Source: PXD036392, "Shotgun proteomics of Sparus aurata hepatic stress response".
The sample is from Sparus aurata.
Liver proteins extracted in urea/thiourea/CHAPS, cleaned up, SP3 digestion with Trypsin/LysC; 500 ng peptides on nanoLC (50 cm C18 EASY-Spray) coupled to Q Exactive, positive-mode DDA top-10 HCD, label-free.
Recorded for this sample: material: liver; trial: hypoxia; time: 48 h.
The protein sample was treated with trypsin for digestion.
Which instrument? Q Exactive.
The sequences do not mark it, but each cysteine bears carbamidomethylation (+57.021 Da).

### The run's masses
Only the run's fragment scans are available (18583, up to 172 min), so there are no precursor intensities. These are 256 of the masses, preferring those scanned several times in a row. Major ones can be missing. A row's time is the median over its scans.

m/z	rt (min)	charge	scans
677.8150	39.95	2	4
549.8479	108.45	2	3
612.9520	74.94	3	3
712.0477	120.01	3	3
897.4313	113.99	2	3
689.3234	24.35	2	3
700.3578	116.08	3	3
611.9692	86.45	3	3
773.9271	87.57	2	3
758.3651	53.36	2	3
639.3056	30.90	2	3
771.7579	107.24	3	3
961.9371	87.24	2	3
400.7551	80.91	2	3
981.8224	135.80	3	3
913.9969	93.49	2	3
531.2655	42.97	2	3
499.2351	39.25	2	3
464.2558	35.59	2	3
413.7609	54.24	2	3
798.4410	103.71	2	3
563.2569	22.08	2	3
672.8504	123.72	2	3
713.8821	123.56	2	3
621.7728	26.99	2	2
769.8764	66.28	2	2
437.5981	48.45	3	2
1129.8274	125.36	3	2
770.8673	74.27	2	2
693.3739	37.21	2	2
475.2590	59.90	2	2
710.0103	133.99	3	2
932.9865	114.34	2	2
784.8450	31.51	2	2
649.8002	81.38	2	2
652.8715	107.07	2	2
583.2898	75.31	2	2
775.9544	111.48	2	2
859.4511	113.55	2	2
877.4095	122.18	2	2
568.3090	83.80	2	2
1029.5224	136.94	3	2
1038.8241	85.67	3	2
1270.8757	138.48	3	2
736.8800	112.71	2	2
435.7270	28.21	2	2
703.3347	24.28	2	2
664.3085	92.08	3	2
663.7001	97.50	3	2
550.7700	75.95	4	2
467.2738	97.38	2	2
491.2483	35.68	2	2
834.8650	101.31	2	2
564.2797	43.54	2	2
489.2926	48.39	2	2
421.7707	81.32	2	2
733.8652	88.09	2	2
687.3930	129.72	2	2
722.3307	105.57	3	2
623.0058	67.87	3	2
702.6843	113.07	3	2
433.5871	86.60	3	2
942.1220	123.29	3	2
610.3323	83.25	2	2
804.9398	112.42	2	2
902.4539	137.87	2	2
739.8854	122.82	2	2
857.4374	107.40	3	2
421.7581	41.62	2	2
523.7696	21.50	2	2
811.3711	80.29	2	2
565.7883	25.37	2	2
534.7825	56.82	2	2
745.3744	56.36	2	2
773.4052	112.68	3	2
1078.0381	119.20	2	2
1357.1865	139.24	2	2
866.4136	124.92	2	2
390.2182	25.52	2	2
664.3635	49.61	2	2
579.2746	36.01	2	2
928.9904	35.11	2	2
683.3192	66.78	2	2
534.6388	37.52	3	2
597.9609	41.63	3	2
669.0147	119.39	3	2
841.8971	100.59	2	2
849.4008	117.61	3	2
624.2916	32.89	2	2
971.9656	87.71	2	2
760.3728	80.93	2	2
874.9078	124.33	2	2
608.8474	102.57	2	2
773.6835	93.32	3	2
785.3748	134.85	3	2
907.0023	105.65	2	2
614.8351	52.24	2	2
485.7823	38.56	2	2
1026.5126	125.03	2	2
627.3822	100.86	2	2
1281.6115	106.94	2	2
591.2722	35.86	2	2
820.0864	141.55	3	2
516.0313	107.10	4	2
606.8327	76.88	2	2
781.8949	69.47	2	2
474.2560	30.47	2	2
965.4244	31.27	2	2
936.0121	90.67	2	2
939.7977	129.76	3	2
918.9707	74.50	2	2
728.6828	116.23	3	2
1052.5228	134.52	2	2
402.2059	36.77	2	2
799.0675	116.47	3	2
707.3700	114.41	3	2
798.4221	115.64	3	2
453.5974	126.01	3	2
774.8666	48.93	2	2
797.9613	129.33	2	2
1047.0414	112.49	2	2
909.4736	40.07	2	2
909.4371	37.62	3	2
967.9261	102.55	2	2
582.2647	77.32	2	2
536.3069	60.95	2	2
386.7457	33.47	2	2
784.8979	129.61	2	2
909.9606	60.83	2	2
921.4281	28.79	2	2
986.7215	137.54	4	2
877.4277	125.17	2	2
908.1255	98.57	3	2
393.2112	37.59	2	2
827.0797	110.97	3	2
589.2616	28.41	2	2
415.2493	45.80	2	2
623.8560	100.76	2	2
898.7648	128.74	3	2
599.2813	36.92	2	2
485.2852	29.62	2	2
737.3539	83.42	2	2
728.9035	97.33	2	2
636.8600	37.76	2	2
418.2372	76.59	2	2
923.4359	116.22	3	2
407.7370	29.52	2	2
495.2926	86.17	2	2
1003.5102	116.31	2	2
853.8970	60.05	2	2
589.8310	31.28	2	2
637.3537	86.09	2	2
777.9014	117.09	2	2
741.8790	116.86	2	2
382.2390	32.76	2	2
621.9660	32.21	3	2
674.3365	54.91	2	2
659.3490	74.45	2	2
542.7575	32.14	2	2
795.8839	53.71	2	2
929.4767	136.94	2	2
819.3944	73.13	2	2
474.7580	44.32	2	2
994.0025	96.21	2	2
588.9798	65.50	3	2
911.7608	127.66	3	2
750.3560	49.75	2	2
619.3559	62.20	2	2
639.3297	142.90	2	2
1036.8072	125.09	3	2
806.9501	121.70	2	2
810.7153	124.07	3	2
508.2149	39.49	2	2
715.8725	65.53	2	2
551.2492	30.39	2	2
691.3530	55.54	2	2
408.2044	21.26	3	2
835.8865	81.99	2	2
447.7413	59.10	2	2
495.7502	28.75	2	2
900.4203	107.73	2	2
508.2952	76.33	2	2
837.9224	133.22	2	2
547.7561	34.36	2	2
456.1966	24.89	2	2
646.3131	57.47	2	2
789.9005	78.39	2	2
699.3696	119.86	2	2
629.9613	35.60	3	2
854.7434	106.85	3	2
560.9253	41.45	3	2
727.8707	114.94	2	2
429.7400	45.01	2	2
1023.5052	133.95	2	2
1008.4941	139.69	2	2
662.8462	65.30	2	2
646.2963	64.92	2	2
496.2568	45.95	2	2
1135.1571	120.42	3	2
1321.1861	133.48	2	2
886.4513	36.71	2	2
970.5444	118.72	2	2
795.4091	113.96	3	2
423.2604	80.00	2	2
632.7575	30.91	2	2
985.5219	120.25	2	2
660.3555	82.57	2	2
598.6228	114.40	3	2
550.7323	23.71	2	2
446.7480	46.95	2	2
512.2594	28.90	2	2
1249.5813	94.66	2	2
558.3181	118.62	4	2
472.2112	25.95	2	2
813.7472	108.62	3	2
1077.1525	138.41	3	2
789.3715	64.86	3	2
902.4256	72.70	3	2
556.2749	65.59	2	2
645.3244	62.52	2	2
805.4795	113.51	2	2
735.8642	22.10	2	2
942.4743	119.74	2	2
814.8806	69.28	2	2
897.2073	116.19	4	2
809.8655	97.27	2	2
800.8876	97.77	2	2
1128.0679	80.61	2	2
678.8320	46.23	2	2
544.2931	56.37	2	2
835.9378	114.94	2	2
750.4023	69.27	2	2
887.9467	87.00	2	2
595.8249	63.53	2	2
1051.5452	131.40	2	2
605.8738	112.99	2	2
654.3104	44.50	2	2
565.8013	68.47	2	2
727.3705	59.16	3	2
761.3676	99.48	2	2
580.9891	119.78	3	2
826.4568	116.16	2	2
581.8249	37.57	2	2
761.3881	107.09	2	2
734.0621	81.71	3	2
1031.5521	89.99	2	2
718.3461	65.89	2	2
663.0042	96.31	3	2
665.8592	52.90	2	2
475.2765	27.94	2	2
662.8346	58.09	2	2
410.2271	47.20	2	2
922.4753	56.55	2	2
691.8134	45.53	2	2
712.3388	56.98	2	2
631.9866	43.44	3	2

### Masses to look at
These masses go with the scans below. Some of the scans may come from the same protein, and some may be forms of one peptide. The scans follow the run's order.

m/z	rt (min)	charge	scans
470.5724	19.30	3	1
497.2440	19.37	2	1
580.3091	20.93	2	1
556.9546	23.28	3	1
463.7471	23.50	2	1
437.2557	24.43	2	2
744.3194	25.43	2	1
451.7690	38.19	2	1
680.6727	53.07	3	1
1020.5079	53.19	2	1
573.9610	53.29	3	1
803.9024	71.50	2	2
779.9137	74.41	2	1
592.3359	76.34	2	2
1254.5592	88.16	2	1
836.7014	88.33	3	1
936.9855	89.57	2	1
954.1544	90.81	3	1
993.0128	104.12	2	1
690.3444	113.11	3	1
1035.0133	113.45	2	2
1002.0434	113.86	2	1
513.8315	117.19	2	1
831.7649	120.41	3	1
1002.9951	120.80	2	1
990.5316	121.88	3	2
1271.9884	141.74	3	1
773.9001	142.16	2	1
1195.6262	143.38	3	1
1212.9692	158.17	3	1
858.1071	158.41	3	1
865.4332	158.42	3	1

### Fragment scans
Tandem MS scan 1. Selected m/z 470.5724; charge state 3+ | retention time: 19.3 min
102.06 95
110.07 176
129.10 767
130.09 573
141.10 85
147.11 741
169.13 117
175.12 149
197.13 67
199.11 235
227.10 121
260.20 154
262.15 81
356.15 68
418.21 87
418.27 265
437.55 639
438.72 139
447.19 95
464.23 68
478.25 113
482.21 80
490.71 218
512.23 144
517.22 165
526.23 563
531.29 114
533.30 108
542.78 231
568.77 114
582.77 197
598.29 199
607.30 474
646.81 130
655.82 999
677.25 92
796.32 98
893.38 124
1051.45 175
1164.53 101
Marked peaks:
y1 +K	147.11
y2 +L	260.20
y4 +SA	418.27
y5 +D	533.30
y8^2 +ERH	478.25
y9^2 +E	542.78
y10^2 +E	607.30
y11^2 +P	655.82
y11^3	437.55
b2 +VP	197.13
y1-H2O	129.10
y1-NH3	130.09
y10-H2O^2	598.29
y11-H2O^2	646.81
a2	169.13
int(PE-CO)	199.11
int(PE)	227.10
int(PEE)	356.15
imm(E)	102.06
imm(H)	110.07
Peptide: VPEEERHDSALK (0.99)

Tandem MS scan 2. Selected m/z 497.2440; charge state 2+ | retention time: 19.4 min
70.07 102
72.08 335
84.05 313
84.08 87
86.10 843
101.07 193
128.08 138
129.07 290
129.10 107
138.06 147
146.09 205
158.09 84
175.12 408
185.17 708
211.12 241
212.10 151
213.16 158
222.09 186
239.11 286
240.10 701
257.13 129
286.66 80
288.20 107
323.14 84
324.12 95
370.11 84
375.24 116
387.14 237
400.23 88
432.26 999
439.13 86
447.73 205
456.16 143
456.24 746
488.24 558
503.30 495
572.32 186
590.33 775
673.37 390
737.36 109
Marked peaks:
y1 +R	175.12
y2 +L	288.20
y3 +S	375.24
y4 +G	432.26
y5 +A	503.30
y6 +S	590.33
y7 +M(+15.99)	737.36
b2 +QQ	257.13
y1-NH3	158.09
y6-H2O	572.32
y6-H2O^2	286.66
y7-CH4SO	673.37
b2-H2O	239.11
b2-NH3	240.10
b3-NH3	387.14
a1	101.07
prec-H2O^2	488.24
int(AG)	129.07
imm(Q-NH3)	84.05
imm(L/I)	86.10
Peptide: QQM(+15.99)SAGSLR (0.99)

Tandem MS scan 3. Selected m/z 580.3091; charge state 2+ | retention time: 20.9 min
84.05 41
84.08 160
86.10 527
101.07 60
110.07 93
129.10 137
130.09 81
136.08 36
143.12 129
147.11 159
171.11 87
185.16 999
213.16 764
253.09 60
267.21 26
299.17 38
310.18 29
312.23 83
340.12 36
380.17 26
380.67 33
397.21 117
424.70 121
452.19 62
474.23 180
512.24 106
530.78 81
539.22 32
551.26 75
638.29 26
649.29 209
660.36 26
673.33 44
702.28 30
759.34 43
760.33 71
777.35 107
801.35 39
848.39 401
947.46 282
Marked peaks:
y1 +K	147.11
y2 +Y	310.18
y3 +S	397.21
y4 +D	512.24
y5 +H	649.29
y6 +Q	777.35
y7 +A	848.39
y7^2	424.70
y8 +V	947.46
y8^2	474.23
y9^2 +L	530.78
b2 +VL	213.16
b3 +V	312.23
y1-H2O	129.10
y1-NH3	130.09
y6-H2O	759.34
y6-NH3	760.33
y6-H2O^2	380.17
y6-NH3^2	380.67
a2	185.16
int(VA-CO)	143.12
int(VA)	171.11
int(HD)	253.09
int(VAQ)	299.17
int(HDS)	340.12
int(AQHD)	452.19
imm(Q-NH3)	84.05
imm(K-NH3)	84.08
imm(L/I)	86.10
imm(Q)	101.07
imm(H)	110.07
imm(Y)	136.08
Peptide: VLVAQHDSYK (0.99)

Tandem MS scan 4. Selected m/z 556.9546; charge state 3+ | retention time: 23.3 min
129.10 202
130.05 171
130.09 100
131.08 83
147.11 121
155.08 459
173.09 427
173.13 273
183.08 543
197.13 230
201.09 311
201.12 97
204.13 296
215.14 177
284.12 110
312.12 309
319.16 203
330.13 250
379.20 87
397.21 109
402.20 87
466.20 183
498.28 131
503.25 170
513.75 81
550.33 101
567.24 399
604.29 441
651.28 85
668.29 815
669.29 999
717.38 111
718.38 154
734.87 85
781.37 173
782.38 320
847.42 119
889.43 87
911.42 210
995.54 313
Marked peaks:
y4	550.33
y9	995.54
y9^2	498.28
y13-H2O^2	718.38
a2	131.08
Peptide: ASGTNDKPGGPHYVLR (0.50); EAEEIIQNIFTSFK (0.05)
The evidence is split between these peptides.

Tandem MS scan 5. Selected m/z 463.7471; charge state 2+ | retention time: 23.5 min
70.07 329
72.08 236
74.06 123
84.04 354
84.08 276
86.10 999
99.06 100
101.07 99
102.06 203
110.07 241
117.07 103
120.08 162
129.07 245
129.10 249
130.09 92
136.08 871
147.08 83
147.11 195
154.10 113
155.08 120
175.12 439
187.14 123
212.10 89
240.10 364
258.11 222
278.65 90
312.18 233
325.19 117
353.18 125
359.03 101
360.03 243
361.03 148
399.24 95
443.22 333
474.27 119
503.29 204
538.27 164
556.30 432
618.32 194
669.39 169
Marked peaks:
y1 +R	175.12
y2 +H	312.18
y3 +M	443.22
y4 +L	556.30
y4^2	278.65
y5 +I	669.39
b2 +EQ	258.11
b2-H2O	240.10
b3-H2O	353.18
a1	102.06
imm(E-H2O)	84.04
imm(L/I)	86.10
imm(Q)	101.07
imm(H)	110.07
Peptide: EQILMHR (0.90)

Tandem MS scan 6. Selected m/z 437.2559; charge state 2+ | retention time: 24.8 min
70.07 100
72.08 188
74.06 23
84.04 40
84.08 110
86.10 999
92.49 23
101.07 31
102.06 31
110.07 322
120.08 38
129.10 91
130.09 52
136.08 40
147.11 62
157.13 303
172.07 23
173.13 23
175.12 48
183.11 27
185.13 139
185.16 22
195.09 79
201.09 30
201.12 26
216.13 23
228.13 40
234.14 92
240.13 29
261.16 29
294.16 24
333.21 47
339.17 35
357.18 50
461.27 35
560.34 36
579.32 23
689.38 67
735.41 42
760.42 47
Marked peaks:
y1 +K	147.11
y2 +S	234.14
y3 +V	333.21
y4 +Q	461.27
y5 +V	560.34
y6 +E	689.38
y7 +A	760.42
b2 +LA	185.13
y1-H2O	129.10
y1-NH3	130.09
y2-H2O	216.13
a2	157.13
int(AE)	201.09
int(VQ)	228.13
int(EVQ-H2O)	339.17
int(EVQ)	357.18
imm(V)	72.08
imm(E-H2O)	84.04
imm(K-NH3)	84.08
imm(L/I)	86.10
imm(Q)	101.07
imm(E)	102.06
Peptide: LAEVQVSK (0.99)

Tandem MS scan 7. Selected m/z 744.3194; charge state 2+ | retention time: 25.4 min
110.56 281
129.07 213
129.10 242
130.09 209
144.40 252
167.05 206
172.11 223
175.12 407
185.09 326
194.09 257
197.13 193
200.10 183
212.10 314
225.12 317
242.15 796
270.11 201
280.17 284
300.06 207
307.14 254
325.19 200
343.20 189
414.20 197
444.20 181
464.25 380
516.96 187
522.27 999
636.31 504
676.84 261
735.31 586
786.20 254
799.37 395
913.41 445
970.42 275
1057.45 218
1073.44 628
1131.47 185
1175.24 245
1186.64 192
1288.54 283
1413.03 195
Marked peaks:
y1 +R	175.12
y4 +PSY	522.27
y5 +N	636.31
y6 +Y	799.37
y7 +N	913.41
y8 +C	1073.44
y10 +SQ	1288.54
b2 +QA	200.10
b3-NH3	270.11
a2	172.11
prec-H2O^2	735.31
Peptide: QASQCNYNPSYR (0.99)

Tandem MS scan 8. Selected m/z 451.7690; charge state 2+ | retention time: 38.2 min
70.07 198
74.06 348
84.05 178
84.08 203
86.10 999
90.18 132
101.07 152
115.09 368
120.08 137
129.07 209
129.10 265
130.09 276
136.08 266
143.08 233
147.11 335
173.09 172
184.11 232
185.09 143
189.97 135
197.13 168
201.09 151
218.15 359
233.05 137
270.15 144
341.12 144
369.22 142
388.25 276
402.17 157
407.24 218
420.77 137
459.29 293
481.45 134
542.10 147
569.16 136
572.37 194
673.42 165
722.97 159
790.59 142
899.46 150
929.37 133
Marked peaks:
y1 +K	147.11
y2 +A	218.15
y4 +GL	388.25
y5 +A	459.29
y6 +L	572.37
y7 +T	673.42
b2 +AG	129.07
y1-H2O	129.10
y1-NH3	130.09
y9-H2O^2	407.24
a2	101.07
imm(T)	74.06
imm(K-NH3)	84.08
imm(L/I)	86.10
Peptide: AGTTLAGLAK (0.99)

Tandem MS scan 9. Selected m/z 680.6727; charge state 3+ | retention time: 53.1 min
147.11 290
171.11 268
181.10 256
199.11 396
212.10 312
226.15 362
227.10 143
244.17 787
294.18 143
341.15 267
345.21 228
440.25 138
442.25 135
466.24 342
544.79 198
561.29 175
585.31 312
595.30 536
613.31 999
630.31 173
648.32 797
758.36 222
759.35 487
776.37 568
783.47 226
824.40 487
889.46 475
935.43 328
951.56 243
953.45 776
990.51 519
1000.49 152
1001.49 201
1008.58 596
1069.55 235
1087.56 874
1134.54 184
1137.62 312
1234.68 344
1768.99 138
Marked peaks:
y1 +K	147.11
y2 +P	244.17
y3 +T	345.21
y5 +TD	561.29
y6 +S	648.32
y7 +Q	776.37
y8 +L	889.46
y9 +T	990.51
y10 +P	1087.56
b5	466.24
b6 +F	613.31
b8 +PN	824.40
b9 +E	953.45
y2-H2O	226.15
y6-H2O	630.31
y7-H2O	758.36
y7-NH3	759.35
y10-H2O	1069.55
b6-H2O	595.30
b9-H2O	935.43
a6	585.31
int(PT-CO)	171.11
int(PT-H2O)	181.10
int(PT)	199.11
int(PN)	212.10
int(EP)	227.10
int(PNE)	341.15
int(PTLQ)	440.25
Peptide: VGAHTFPNEPTLQSTDTPK (0.99)

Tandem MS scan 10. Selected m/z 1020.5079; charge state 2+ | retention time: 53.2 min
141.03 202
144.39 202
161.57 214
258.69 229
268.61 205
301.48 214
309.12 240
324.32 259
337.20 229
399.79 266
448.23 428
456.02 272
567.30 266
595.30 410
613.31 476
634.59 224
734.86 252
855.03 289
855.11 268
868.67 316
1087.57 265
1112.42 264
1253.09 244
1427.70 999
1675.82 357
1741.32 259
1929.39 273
Marked peaks:
y10	1087.57
y13 +PNE	1427.70
y15 +TF	1675.82
b6	613.31
b5-H2O	448.23
b6-H2O	595.30
Peptide: VGAHTFPNEPTLQSTDTPK (0.60)

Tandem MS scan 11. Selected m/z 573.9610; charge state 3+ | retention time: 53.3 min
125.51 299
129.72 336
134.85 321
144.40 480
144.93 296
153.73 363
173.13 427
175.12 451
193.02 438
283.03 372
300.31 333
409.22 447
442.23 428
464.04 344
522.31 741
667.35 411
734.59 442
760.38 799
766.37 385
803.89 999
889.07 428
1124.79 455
Marked peaks:
y1 +R	175.12
y3 +YA	409.22
y4 +I	522.31
y6 +ED	766.37
y11^2	667.35
y13^2 +AD	760.38
y14^2 +S	803.89
a2	173.13
Peptide: LSADRPLNSEDIYAR (0.99)

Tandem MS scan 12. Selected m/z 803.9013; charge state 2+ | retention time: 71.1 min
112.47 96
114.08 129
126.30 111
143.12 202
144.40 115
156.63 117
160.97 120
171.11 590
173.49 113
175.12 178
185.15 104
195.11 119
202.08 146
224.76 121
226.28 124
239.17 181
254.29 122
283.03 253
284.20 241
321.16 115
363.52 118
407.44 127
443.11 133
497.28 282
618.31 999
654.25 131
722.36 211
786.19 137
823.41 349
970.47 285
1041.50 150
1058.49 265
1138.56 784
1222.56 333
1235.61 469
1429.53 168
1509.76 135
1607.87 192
Marked peaks:
y1 +R	175.12
y6	722.36
y7 +T	823.41
y8 +F	970.47
y9 +A	1041.50
y10 +P	1138.56
y11 +P	1235.61
y11^2	618.31
b2 +VA	171.11
a2	143.12
int(PP)	195.11
int(SN)	202.08
Peptide: VASNPPAFTFGQTNR (0.99)

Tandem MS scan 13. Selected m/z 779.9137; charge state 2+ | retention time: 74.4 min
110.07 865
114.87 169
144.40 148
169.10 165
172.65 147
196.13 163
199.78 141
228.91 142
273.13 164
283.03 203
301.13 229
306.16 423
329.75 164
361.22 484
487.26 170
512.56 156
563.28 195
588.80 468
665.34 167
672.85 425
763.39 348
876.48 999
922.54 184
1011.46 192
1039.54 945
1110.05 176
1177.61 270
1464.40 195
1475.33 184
Marked peaks:
y3 +VSR	361.22
y5 +SD	563.28
y7 +SL	763.39
y8 +L	876.48
y9 +Y	1039.54
y10^2 +H	588.80
y12^2 +PA	672.85
b6-H2O	665.34
int(PA)	169.10
int(HY-CO)	273.13
int(HY)	301.13
int(PAH)	306.16
imm(H)	110.07
Peptide: LTPAHYLSLSDVSR (0.99)

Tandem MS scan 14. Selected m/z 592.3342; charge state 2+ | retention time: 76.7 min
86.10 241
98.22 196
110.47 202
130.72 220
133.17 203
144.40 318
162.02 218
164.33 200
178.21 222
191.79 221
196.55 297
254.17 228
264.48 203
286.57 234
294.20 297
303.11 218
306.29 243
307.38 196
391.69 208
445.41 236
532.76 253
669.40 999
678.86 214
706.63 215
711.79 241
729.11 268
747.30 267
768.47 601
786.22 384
Marked peaks:
y6	669.40
y7 +V	768.47
b3 +MGN	303.11
imm(L/I)	86.10
Peptide: MGNIVPLNVAR (0.90)

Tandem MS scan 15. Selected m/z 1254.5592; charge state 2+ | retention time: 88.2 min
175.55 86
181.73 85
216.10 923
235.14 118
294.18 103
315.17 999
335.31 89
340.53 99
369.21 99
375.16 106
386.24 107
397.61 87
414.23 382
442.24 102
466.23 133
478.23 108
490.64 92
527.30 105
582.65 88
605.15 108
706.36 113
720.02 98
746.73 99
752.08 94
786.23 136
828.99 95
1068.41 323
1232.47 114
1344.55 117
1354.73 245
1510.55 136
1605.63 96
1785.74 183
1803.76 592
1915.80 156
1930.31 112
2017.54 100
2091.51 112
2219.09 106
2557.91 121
Marked peaks:
y2 +FK	294.18
y4 +GD	466.23
y10	1068.41
y12 +LY	1344.55
y17	1803.76
b2 +TN	216.10
b3 +V	315.17
b4 +V	414.23
y17-H2O	1785.74
a4	386.24
Peptide: TNVVYQPTSSSLYGGEDEDGDFK (0.90)

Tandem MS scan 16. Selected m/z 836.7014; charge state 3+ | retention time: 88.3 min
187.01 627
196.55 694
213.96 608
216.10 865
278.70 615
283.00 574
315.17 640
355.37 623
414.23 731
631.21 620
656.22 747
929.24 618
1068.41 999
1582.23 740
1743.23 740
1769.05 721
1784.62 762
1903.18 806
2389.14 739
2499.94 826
Same neutral mass as scan 15, at another charge and at about the same time. The peaks in common include that scan's b2, b3, b4 and y10.
Marked peaks:
y10	1068.41
b2 +TN	216.10
b3 +V	315.17
b4 +V	414.23
Peptide: TNVVYQPTSSSLYGGEDEDGDFK (0.60)

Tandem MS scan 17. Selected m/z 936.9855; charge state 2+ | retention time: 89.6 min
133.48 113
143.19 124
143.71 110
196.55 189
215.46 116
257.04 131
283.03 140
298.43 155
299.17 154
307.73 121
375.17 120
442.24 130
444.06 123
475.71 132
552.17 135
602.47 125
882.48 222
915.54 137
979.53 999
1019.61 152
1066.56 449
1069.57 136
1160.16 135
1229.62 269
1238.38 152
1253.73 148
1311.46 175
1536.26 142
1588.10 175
Marked peaks:
y8	882.48
y9 +P	979.53
y10 +S	1066.56
y11 +Y	1229.62
b3 +LAN	299.17
Peptide: LANMTLYSPPPTNLQGR (0.90)

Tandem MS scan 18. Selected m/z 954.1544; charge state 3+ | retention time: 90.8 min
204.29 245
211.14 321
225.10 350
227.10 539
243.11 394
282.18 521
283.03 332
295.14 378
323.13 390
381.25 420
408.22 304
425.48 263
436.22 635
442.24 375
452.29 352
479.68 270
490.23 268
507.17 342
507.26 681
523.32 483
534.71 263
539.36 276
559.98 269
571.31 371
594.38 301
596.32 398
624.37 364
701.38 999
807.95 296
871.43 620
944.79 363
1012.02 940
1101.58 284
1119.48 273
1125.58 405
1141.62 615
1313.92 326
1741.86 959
Marked peaks:
y6	701.38
y10	1141.62
y10^2	571.31
y16	1741.86
y16^2	871.43
y19^2 +PAL	1012.02
b2 +QN	243.11
b2-H2O	225.10
b3-NH3	323.13
b4-NH3	436.22
b5-NH3	507.26
b10-H2O	1101.58
int(PL)	211.14
int(PE)	227.10
int(PLA)	282.18
int(PLAWQ)	596.32
Peptide: QNPLAWQPALPETSGEPSQKPQESLK (0.60)

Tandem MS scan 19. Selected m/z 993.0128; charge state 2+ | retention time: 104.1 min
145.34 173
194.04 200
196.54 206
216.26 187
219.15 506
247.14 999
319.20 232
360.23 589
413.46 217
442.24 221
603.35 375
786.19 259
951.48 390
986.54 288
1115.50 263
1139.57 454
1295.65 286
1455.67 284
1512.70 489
Marked peaks:
y3 +TAK	319.20
y6 +AVN	603.35
y10	951.48
y12 +ST	1139.57
y14 +GV	1295.65
y15 +C	1455.67
y16 +G	1512.70
b2 +VF	247.14
b3 +L	360.23
a2	219.15
Peptide: VFLIGCGVSTGYGAAVNTAK (0.90)

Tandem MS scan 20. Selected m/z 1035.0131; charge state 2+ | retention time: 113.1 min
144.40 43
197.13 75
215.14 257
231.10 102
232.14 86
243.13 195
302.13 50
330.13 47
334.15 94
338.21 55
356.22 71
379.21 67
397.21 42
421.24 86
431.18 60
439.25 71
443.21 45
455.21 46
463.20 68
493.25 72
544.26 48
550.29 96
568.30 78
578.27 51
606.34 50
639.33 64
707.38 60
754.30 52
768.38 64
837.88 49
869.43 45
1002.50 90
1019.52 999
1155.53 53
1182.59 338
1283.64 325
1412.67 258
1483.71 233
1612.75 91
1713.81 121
Marked peaks:
y2 +GR	232.14
y3 +F	379.21
y4 +N	493.25
y5 +L	606.34
y6 +T	707.38
y9 +PNT	1019.52
y10 +Y	1182.59
y11 +T	1283.64
y12 +E	1412.67
y13 +A	1483.71
y14 +E	1612.75
y15 +T	1713.81
b2 +EL	243.13
b3 +L	356.22
y9-NH3	1002.50
b3-H2O	338.21
b4-H2O	439.25
b5-H2O	568.30
b6-H2O	639.33
b7-H2O	768.38
b8-H2O	869.43
a2	215.14
int(TE)	231.10
int(TEA)	302.13
int(EAE)	330.13
int(TEAE)	431.18
Peptide: ELLTEAETYPNTTLNFGR (0.99)

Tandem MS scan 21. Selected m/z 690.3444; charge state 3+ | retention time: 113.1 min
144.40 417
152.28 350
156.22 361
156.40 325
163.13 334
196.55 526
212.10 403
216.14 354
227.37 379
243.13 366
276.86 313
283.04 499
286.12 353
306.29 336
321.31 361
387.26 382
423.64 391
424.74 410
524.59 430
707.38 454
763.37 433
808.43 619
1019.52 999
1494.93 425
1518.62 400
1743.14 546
Same neutral mass as scan 20, at another charge and at about the same time. The peaks in common include that scan's b2, y6 and y9.
Marked peaks:
y6	707.38
y7 +T	808.43
y9 +PN	1019.52
b2 +EL	243.13
Peptide: ELLTEAETYPNTTLNFGR (0.60)

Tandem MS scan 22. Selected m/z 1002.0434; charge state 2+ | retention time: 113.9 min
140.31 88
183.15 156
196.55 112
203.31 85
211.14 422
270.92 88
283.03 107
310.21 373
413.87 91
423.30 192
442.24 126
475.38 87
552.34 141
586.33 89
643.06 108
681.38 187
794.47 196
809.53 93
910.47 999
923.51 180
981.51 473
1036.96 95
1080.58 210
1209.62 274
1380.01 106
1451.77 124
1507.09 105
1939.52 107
Marked peaks:
y8	910.47
y9 +A	981.51
y10 +V	1080.58
y11 +E	1209.62
b2 +PL	211.14
b3 +V	310.21
b4 +I	423.30
b5 +E	552.34
b6 +E	681.38
b7 +I	794.47
b8 +E	923.51
a2	183.15
Peptide: PLVIEEIEVAPPQANEVR (0.99)

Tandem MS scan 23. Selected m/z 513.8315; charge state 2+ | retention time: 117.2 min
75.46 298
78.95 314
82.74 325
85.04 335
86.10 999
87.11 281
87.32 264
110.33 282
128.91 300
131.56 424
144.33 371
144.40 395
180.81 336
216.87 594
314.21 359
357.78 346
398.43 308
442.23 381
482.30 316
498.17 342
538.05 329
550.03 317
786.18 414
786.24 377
Marked peaks:
b3 +LSL	314.21
imm(L/I)	86.10
Peptide: LSLPLKDLK (0.60)

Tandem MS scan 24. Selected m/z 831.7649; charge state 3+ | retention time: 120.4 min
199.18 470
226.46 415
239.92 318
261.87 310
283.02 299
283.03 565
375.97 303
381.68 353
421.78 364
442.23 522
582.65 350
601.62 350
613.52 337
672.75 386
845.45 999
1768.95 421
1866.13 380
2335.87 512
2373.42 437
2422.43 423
Marked peaks: no ion series assigned
Peptide: unassigned

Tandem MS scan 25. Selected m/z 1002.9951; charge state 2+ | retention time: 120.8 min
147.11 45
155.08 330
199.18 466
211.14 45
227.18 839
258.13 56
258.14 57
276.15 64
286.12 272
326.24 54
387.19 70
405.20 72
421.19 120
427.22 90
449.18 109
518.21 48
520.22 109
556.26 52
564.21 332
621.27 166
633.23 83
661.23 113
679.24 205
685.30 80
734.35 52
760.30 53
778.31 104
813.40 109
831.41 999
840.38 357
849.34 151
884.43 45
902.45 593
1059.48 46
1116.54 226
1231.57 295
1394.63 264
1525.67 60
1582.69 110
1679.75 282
Marked peaks:
y1 +K	147.11
y2 +E	276.15
y3 +E	405.20
y4 +D	520.22
y5 +T	621.27
y6 +L	734.35
y7 +P	831.41
y8 +A	902.45
y10 +DV	1116.54
y11 +D	1231.57
y12 +Y	1394.63
y13 +M	1525.67
y14 +G	1582.69
y15 +P	1679.75
y15^2	840.38
b2 +IL	227.18
b3 +V	326.24
y2-H2O	258.14
y3-H2O	387.19
y7-H2O	813.40
y8-H2O	884.43
a2	199.18
int(PG)	155.08
int(PL)	211.14
int(PGM)	286.12
int(PLTD)	427.22
int(PGMY)	449.18
int(PLTDE)	556.26
int(PGMYD)	564.21
int(PGMYDD)	679.24
int(PLTDEE)	685.30
Peptide: ILVPGMYDDVAPLTDEEK (0.99)

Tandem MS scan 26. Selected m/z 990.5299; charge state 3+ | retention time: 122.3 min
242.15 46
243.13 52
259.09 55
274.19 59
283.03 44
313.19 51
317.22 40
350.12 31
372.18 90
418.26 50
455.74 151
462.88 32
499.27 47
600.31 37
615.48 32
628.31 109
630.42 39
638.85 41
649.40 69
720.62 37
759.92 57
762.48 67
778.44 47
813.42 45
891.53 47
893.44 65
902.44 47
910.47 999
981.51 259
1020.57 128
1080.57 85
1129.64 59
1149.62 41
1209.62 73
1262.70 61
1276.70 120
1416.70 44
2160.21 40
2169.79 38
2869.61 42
Against scan 22, this peptide measures about 966.50 Da heavier. Shared peaks include that scan's y8, y9, y10 and y11. Moved by the same mass: scan 22's b3 to 1276.70 (b12 here).
Marked peaks:
y2 +VR	274.19
y7	813.42
y8 +P	910.47
y8^2	455.74
y9 +A	981.51
y10 +V	1080.57
y11 +E	1209.62
b3 +AAV	242.15
b4 +A	313.19
b5 +W	499.27
b6 +E	628.31
b12	1276.70
b12^2	638.85
b14^2 +IE	759.92
y8-NH3	893.44
a6	600.31
int(IE)	243.13
int(EE)	259.09
int(IEE)	372.18
int(PNKPLV)	649.40
Peptide: AAVAWEPNKPLVIEEIEVAPPQANEVR (0.90)

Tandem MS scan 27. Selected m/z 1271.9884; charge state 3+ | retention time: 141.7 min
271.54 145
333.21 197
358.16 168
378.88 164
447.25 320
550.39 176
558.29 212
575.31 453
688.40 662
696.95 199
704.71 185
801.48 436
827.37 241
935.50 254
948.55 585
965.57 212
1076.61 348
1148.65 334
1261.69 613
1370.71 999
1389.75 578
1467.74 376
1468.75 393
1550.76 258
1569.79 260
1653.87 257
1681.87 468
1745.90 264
Marked peaks:
y3 +SVK	333.21
y4 +N	447.25
y5 +Q	575.31
y6 +L	688.40
y7 +L	801.48
y8 +F	948.55
y9 +Q	1076.61
y11 +NA	1261.69
y12 +Q	1389.75
y15 +DQI	1745.90
b3 +IDE	358.16
b13	1467.74
b15 +TI	1681.87
y5-NH3	558.29
b14-H2O	1550.76
a15	1653.87
b13 iso1	1468.75
Peptide: IDEPLEGSEDRIITITGTQDQIQNAQFLLQNSVK (0.90)

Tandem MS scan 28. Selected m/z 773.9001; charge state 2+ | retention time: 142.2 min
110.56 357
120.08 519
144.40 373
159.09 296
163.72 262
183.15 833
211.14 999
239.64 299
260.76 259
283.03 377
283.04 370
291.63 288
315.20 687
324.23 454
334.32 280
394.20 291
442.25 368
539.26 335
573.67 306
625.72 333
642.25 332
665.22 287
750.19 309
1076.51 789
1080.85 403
Marked peaks:
y3 +PAK	315.20
y9	1076.51
b2 +LP	211.14
b3 +L	324.23
a2	183.15
imm(F)	120.08
imm(W)	159.09
Peptide: LPLFPEDSWFPAK (0.90)

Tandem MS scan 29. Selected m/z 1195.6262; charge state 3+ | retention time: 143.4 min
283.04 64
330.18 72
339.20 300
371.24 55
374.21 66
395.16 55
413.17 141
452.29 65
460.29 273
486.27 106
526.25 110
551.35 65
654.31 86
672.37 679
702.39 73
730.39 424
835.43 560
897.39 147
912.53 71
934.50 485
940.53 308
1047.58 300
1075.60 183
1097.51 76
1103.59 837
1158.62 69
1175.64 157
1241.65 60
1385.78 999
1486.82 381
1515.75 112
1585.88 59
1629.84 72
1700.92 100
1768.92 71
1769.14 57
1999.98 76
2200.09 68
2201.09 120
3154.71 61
Marked peaks:
y4	460.29
y6 +PD	672.37
y7 +Y	835.43
y8 +V	934.50
y9 +I	1047.58
y10 +Q	1175.64
y12 +PL	1385.78
y13 +T	1486.82
y14 +V	1585.88
y15 +D	1700.92
y22^2	1241.65
b3 +LTR	371.24
b4 +D	486.27
b6 +PF	730.39
b8 +PL	940.53
b9 +Y	1103.59
b13	1515.75
b17	1999.98
b19 +VT	2200.09
y10-NH3	1158.62
a6	702.39
a8	912.53
a9	1075.60
int(PLQ)	339.20
int(PLY)	374.21
int(PGEE)	413.17
int(PLQI)	452.29
int(PGEEI)	526.25
int(PLQIV)	551.35
int(PGEEIQ)	654.31
b19 iso1	2201.09
Peptide: LTRDPFPLYPGEEIQQDVTPLQIVYPDTALR (0.99)

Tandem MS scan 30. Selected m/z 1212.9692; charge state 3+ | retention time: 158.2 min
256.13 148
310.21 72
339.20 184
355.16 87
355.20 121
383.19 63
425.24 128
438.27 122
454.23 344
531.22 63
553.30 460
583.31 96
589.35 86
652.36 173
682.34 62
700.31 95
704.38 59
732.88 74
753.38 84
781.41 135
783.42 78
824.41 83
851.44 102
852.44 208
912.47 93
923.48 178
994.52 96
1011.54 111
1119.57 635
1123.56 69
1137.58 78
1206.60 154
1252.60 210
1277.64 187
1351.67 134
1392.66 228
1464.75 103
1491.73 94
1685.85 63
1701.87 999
Marked peaks:
y5	589.35
y6 +D	704.38
y7 +F	851.44
y10 +PGN	1119.57
y11 +S	1206.60
y12 +A	1277.64
y13 +D	1392.66
y14 +V	1491.73
y16 +PL	1701.87
b4	383.19
b5 +A	454.23
b6 +V	553.30
b7 +V	652.36
b8 +E	781.41
b9 +A	852.44
b10 +A	923.48
b11 +A	994.52
b12 +E	1123.56
b13 +E	1252.60
b14 +V	1351.67
b15 +L	1464.75
a4	355.20
int(ASP)	256.13
int(VPL)	310.21
int(PAAV)	339.20
int(DPAA)	355.16
int(PLVD)	425.24
int(PAAVV)	438.27
int(PGNFD)	531.22
int(PLVDAS)	583.31
Peptide: VDPAAVVEAAAEEVLVTATVPLVDASPGNFDLEVTK (0.75)

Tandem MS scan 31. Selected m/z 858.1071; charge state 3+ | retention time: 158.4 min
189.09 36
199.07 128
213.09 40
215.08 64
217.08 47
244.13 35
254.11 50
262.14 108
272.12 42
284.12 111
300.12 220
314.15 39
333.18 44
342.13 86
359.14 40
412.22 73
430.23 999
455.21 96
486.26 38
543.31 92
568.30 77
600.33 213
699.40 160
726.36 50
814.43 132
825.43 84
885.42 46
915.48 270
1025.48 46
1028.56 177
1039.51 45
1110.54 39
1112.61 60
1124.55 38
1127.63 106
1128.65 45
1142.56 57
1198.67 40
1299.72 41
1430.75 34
Marked peaks:
y2 +DK	262.14
y3 +A	333.18
y4 +P	430.23
y5 +L	543.31
y6 +G	600.33
y7 +V	699.40
y8 +D	814.43
y9 +T	915.48
y10 +L	1028.56
y11 +V	1127.63
y12 +A	1198.67
y13 +T	1299.72
y14 +M	1430.75
b2 +DT	217.08
b8	885.42
b11 +SAV	1142.56
y2-H2O	244.13
y4-H2O	412.22
b2-H2O	199.07
b3-H2O	300.12
b10-H2O	1025.48
b11-H2O	1124.55
a2	189.09
int(PD)	213.09
int(DVG)	272.12
int(PAD)	284.12
int(PDE)	342.13
int(PDEL)	455.21
int(PDELL)	568.30
Peptide: DTTPDELLSAVMTAVLTDVGLPADK (0.99)

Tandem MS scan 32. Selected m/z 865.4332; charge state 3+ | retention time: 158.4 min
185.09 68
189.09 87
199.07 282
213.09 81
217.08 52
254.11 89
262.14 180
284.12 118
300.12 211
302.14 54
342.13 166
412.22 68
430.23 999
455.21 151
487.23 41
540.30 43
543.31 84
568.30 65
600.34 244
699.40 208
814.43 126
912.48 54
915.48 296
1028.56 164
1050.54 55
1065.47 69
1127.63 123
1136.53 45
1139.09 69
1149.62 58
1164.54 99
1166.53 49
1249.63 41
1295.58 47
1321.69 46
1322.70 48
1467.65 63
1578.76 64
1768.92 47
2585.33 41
Compared with scan 31, this peptide measures about 21.98 Da heavier. The peaks in common include that scan's y4, y5, y6, y7, y8, y9, y10 and y11. Moved by the same mass: that scan's b11 to 1164.54.
Marked peaks:
y2 +DK	262.14
y4 +PA	430.23
y5 +L	543.31
y6 +G	600.34
y7 +V	699.40
y8 +D	814.43
y9 +T	915.48
y10 +L	1028.56
y11 +V	1127.63
y22^2	1139.09
b2 +DT	217.08
b10	1065.47
b11 +V	1164.54
b12 +M	1295.58
b14 +TA	1467.65
y4-H2O	412.22
b2-H2O	199.07
b3-H2O	300.12
a2	189.09
int(PD-CO)	185.09
int(PD)	213.09
int(PAD)	284.12
Peptide: DTTPDELLSAVMTAVLTDVGLPADK plus a sodium ion in place of a proton (+21.982 Da), site not determined (0.90)

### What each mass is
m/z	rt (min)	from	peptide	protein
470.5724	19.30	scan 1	VPEEERHDSALK	Glutathione S-transferase rho (A0A671U158)
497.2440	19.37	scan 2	QQM(+15.99)SAGSLR	AMDHD1
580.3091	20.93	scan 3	VLVAQHDSYK	ETFA
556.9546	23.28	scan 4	ASGTNDKPGGPHYVLR (uncertain)	ALDH4A1, if the peptide is right
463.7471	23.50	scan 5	EQILMHR	CNDP2
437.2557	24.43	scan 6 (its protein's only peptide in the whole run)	LAEVQVSK	PRKCSH (rests on one peptide)
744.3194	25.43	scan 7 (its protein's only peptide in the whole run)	QASQCNYNPSYR	CTSS (rests on one peptide)
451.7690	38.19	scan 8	AGTTLAGLAK	ACAA1
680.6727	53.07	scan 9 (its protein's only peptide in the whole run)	VGAHTFPNEPTLQSTDTPK	ATP8 (rests on one peptide)
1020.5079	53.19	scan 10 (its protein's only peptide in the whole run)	VGAHTFPNEPTLQSTDTPK (uncertain)	ATP8, if the peptide is right (rests on one peptide)
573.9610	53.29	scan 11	LSADRPLNSEDIYAR	OAT
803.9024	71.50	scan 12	VASNPPAFTFGQTNR	EEF1G
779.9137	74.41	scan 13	LTPAHYLSLSDVSR	RPN2
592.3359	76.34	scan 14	MGNIVPLNVAR	a variant or close relative of Cytochrome P450 2J6-like (A0A671W4Q3)
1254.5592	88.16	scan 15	TNVVYQPTSSSLYGGEDEDGDFK	f11r.1
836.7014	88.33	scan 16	TNVVYQPTSSSLYGGEDEDGDFK (uncertain)	f11r.1, if the peptide is right
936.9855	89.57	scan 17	LANMTLYSPPPTNLQGR	DHTKD1
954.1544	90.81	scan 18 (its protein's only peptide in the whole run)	QNPLAWQPALPETSGEPSQKPQESLK (uncertain)	SPCS1, if the peptide is right (rests on one peptide)
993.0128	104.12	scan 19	VFLIGCGVSTGYGAAVNTAK	Alcohol dehydrogenase 1-like (A0A671WYC0)
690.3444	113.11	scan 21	ELLTEAETYPNTTLNFGR (uncertain)	KMO, if the peptide is right
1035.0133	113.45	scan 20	ELLTEAETYPNTTLNFGR	KMO
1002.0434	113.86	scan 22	PLVIEEIEVAPPQANEVR	Alcohol dehydrogenase 1-like (A0A671WYC0)
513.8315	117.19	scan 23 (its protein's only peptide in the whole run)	LSLPLKDLK (uncertain)	AIG1-type G domain-containing protein (A0A671YQP4), if the peptide is right (rests on one peptide)
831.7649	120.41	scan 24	unknown	-
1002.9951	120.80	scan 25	ILVPGMYDDVAPLTDEEK	CNDP2
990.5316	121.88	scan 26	AAVAWEPNKPLVIEEIEVAPPQANEVR	Alcohol dehydrogenase 1-like (A0A671WYC0)
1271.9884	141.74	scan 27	IDEPLEGSEDRIITITGTQDQIQNAQFLLQNSVK	HNRNPK
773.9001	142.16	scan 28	LPLFPEDSWFPAK	Arachidonate 12-lipoxygenase, 12R-type-like (A0A671WZH0)
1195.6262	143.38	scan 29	LTRDPFPLYPGEEIQQDVTPLQIVYPDTALR	MVP
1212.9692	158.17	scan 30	VDPAAVVEAAAEEVLVTATVPLVDASPGNFDLEVTK (uncertain)	-
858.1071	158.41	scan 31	DTTPDELLSAVMTAVLTDVGLPADK	ACAA1
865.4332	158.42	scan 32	DTTPDELLSAVMTAVLTDVGLPADK with a sodium ion in place of a proton (+21.982 Da); the site is not settled	ACAA1

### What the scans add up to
- Scans 5 and 25: 2 peptides of Cytosolic non-specific dipeptidase (CNDP2, A0A671W6L7). These scans cover residues 257-274 and 302-308 of its 474 residues.
- Scans 8, 31 and 32: 2 peptides of Acetyl-CoA acyltransferase 1 (ACAA1, A0A671VMM4). These scans cover residues 56-80 and 248-257 of its 422 residues.
- Scans 19, 22 and 26: 3 peptides of Alcohol dehydrogenase 1-like (LOC115566408, A0A671WYC0). These scans cover residues 42-68 and 202-221 of its 409 residues.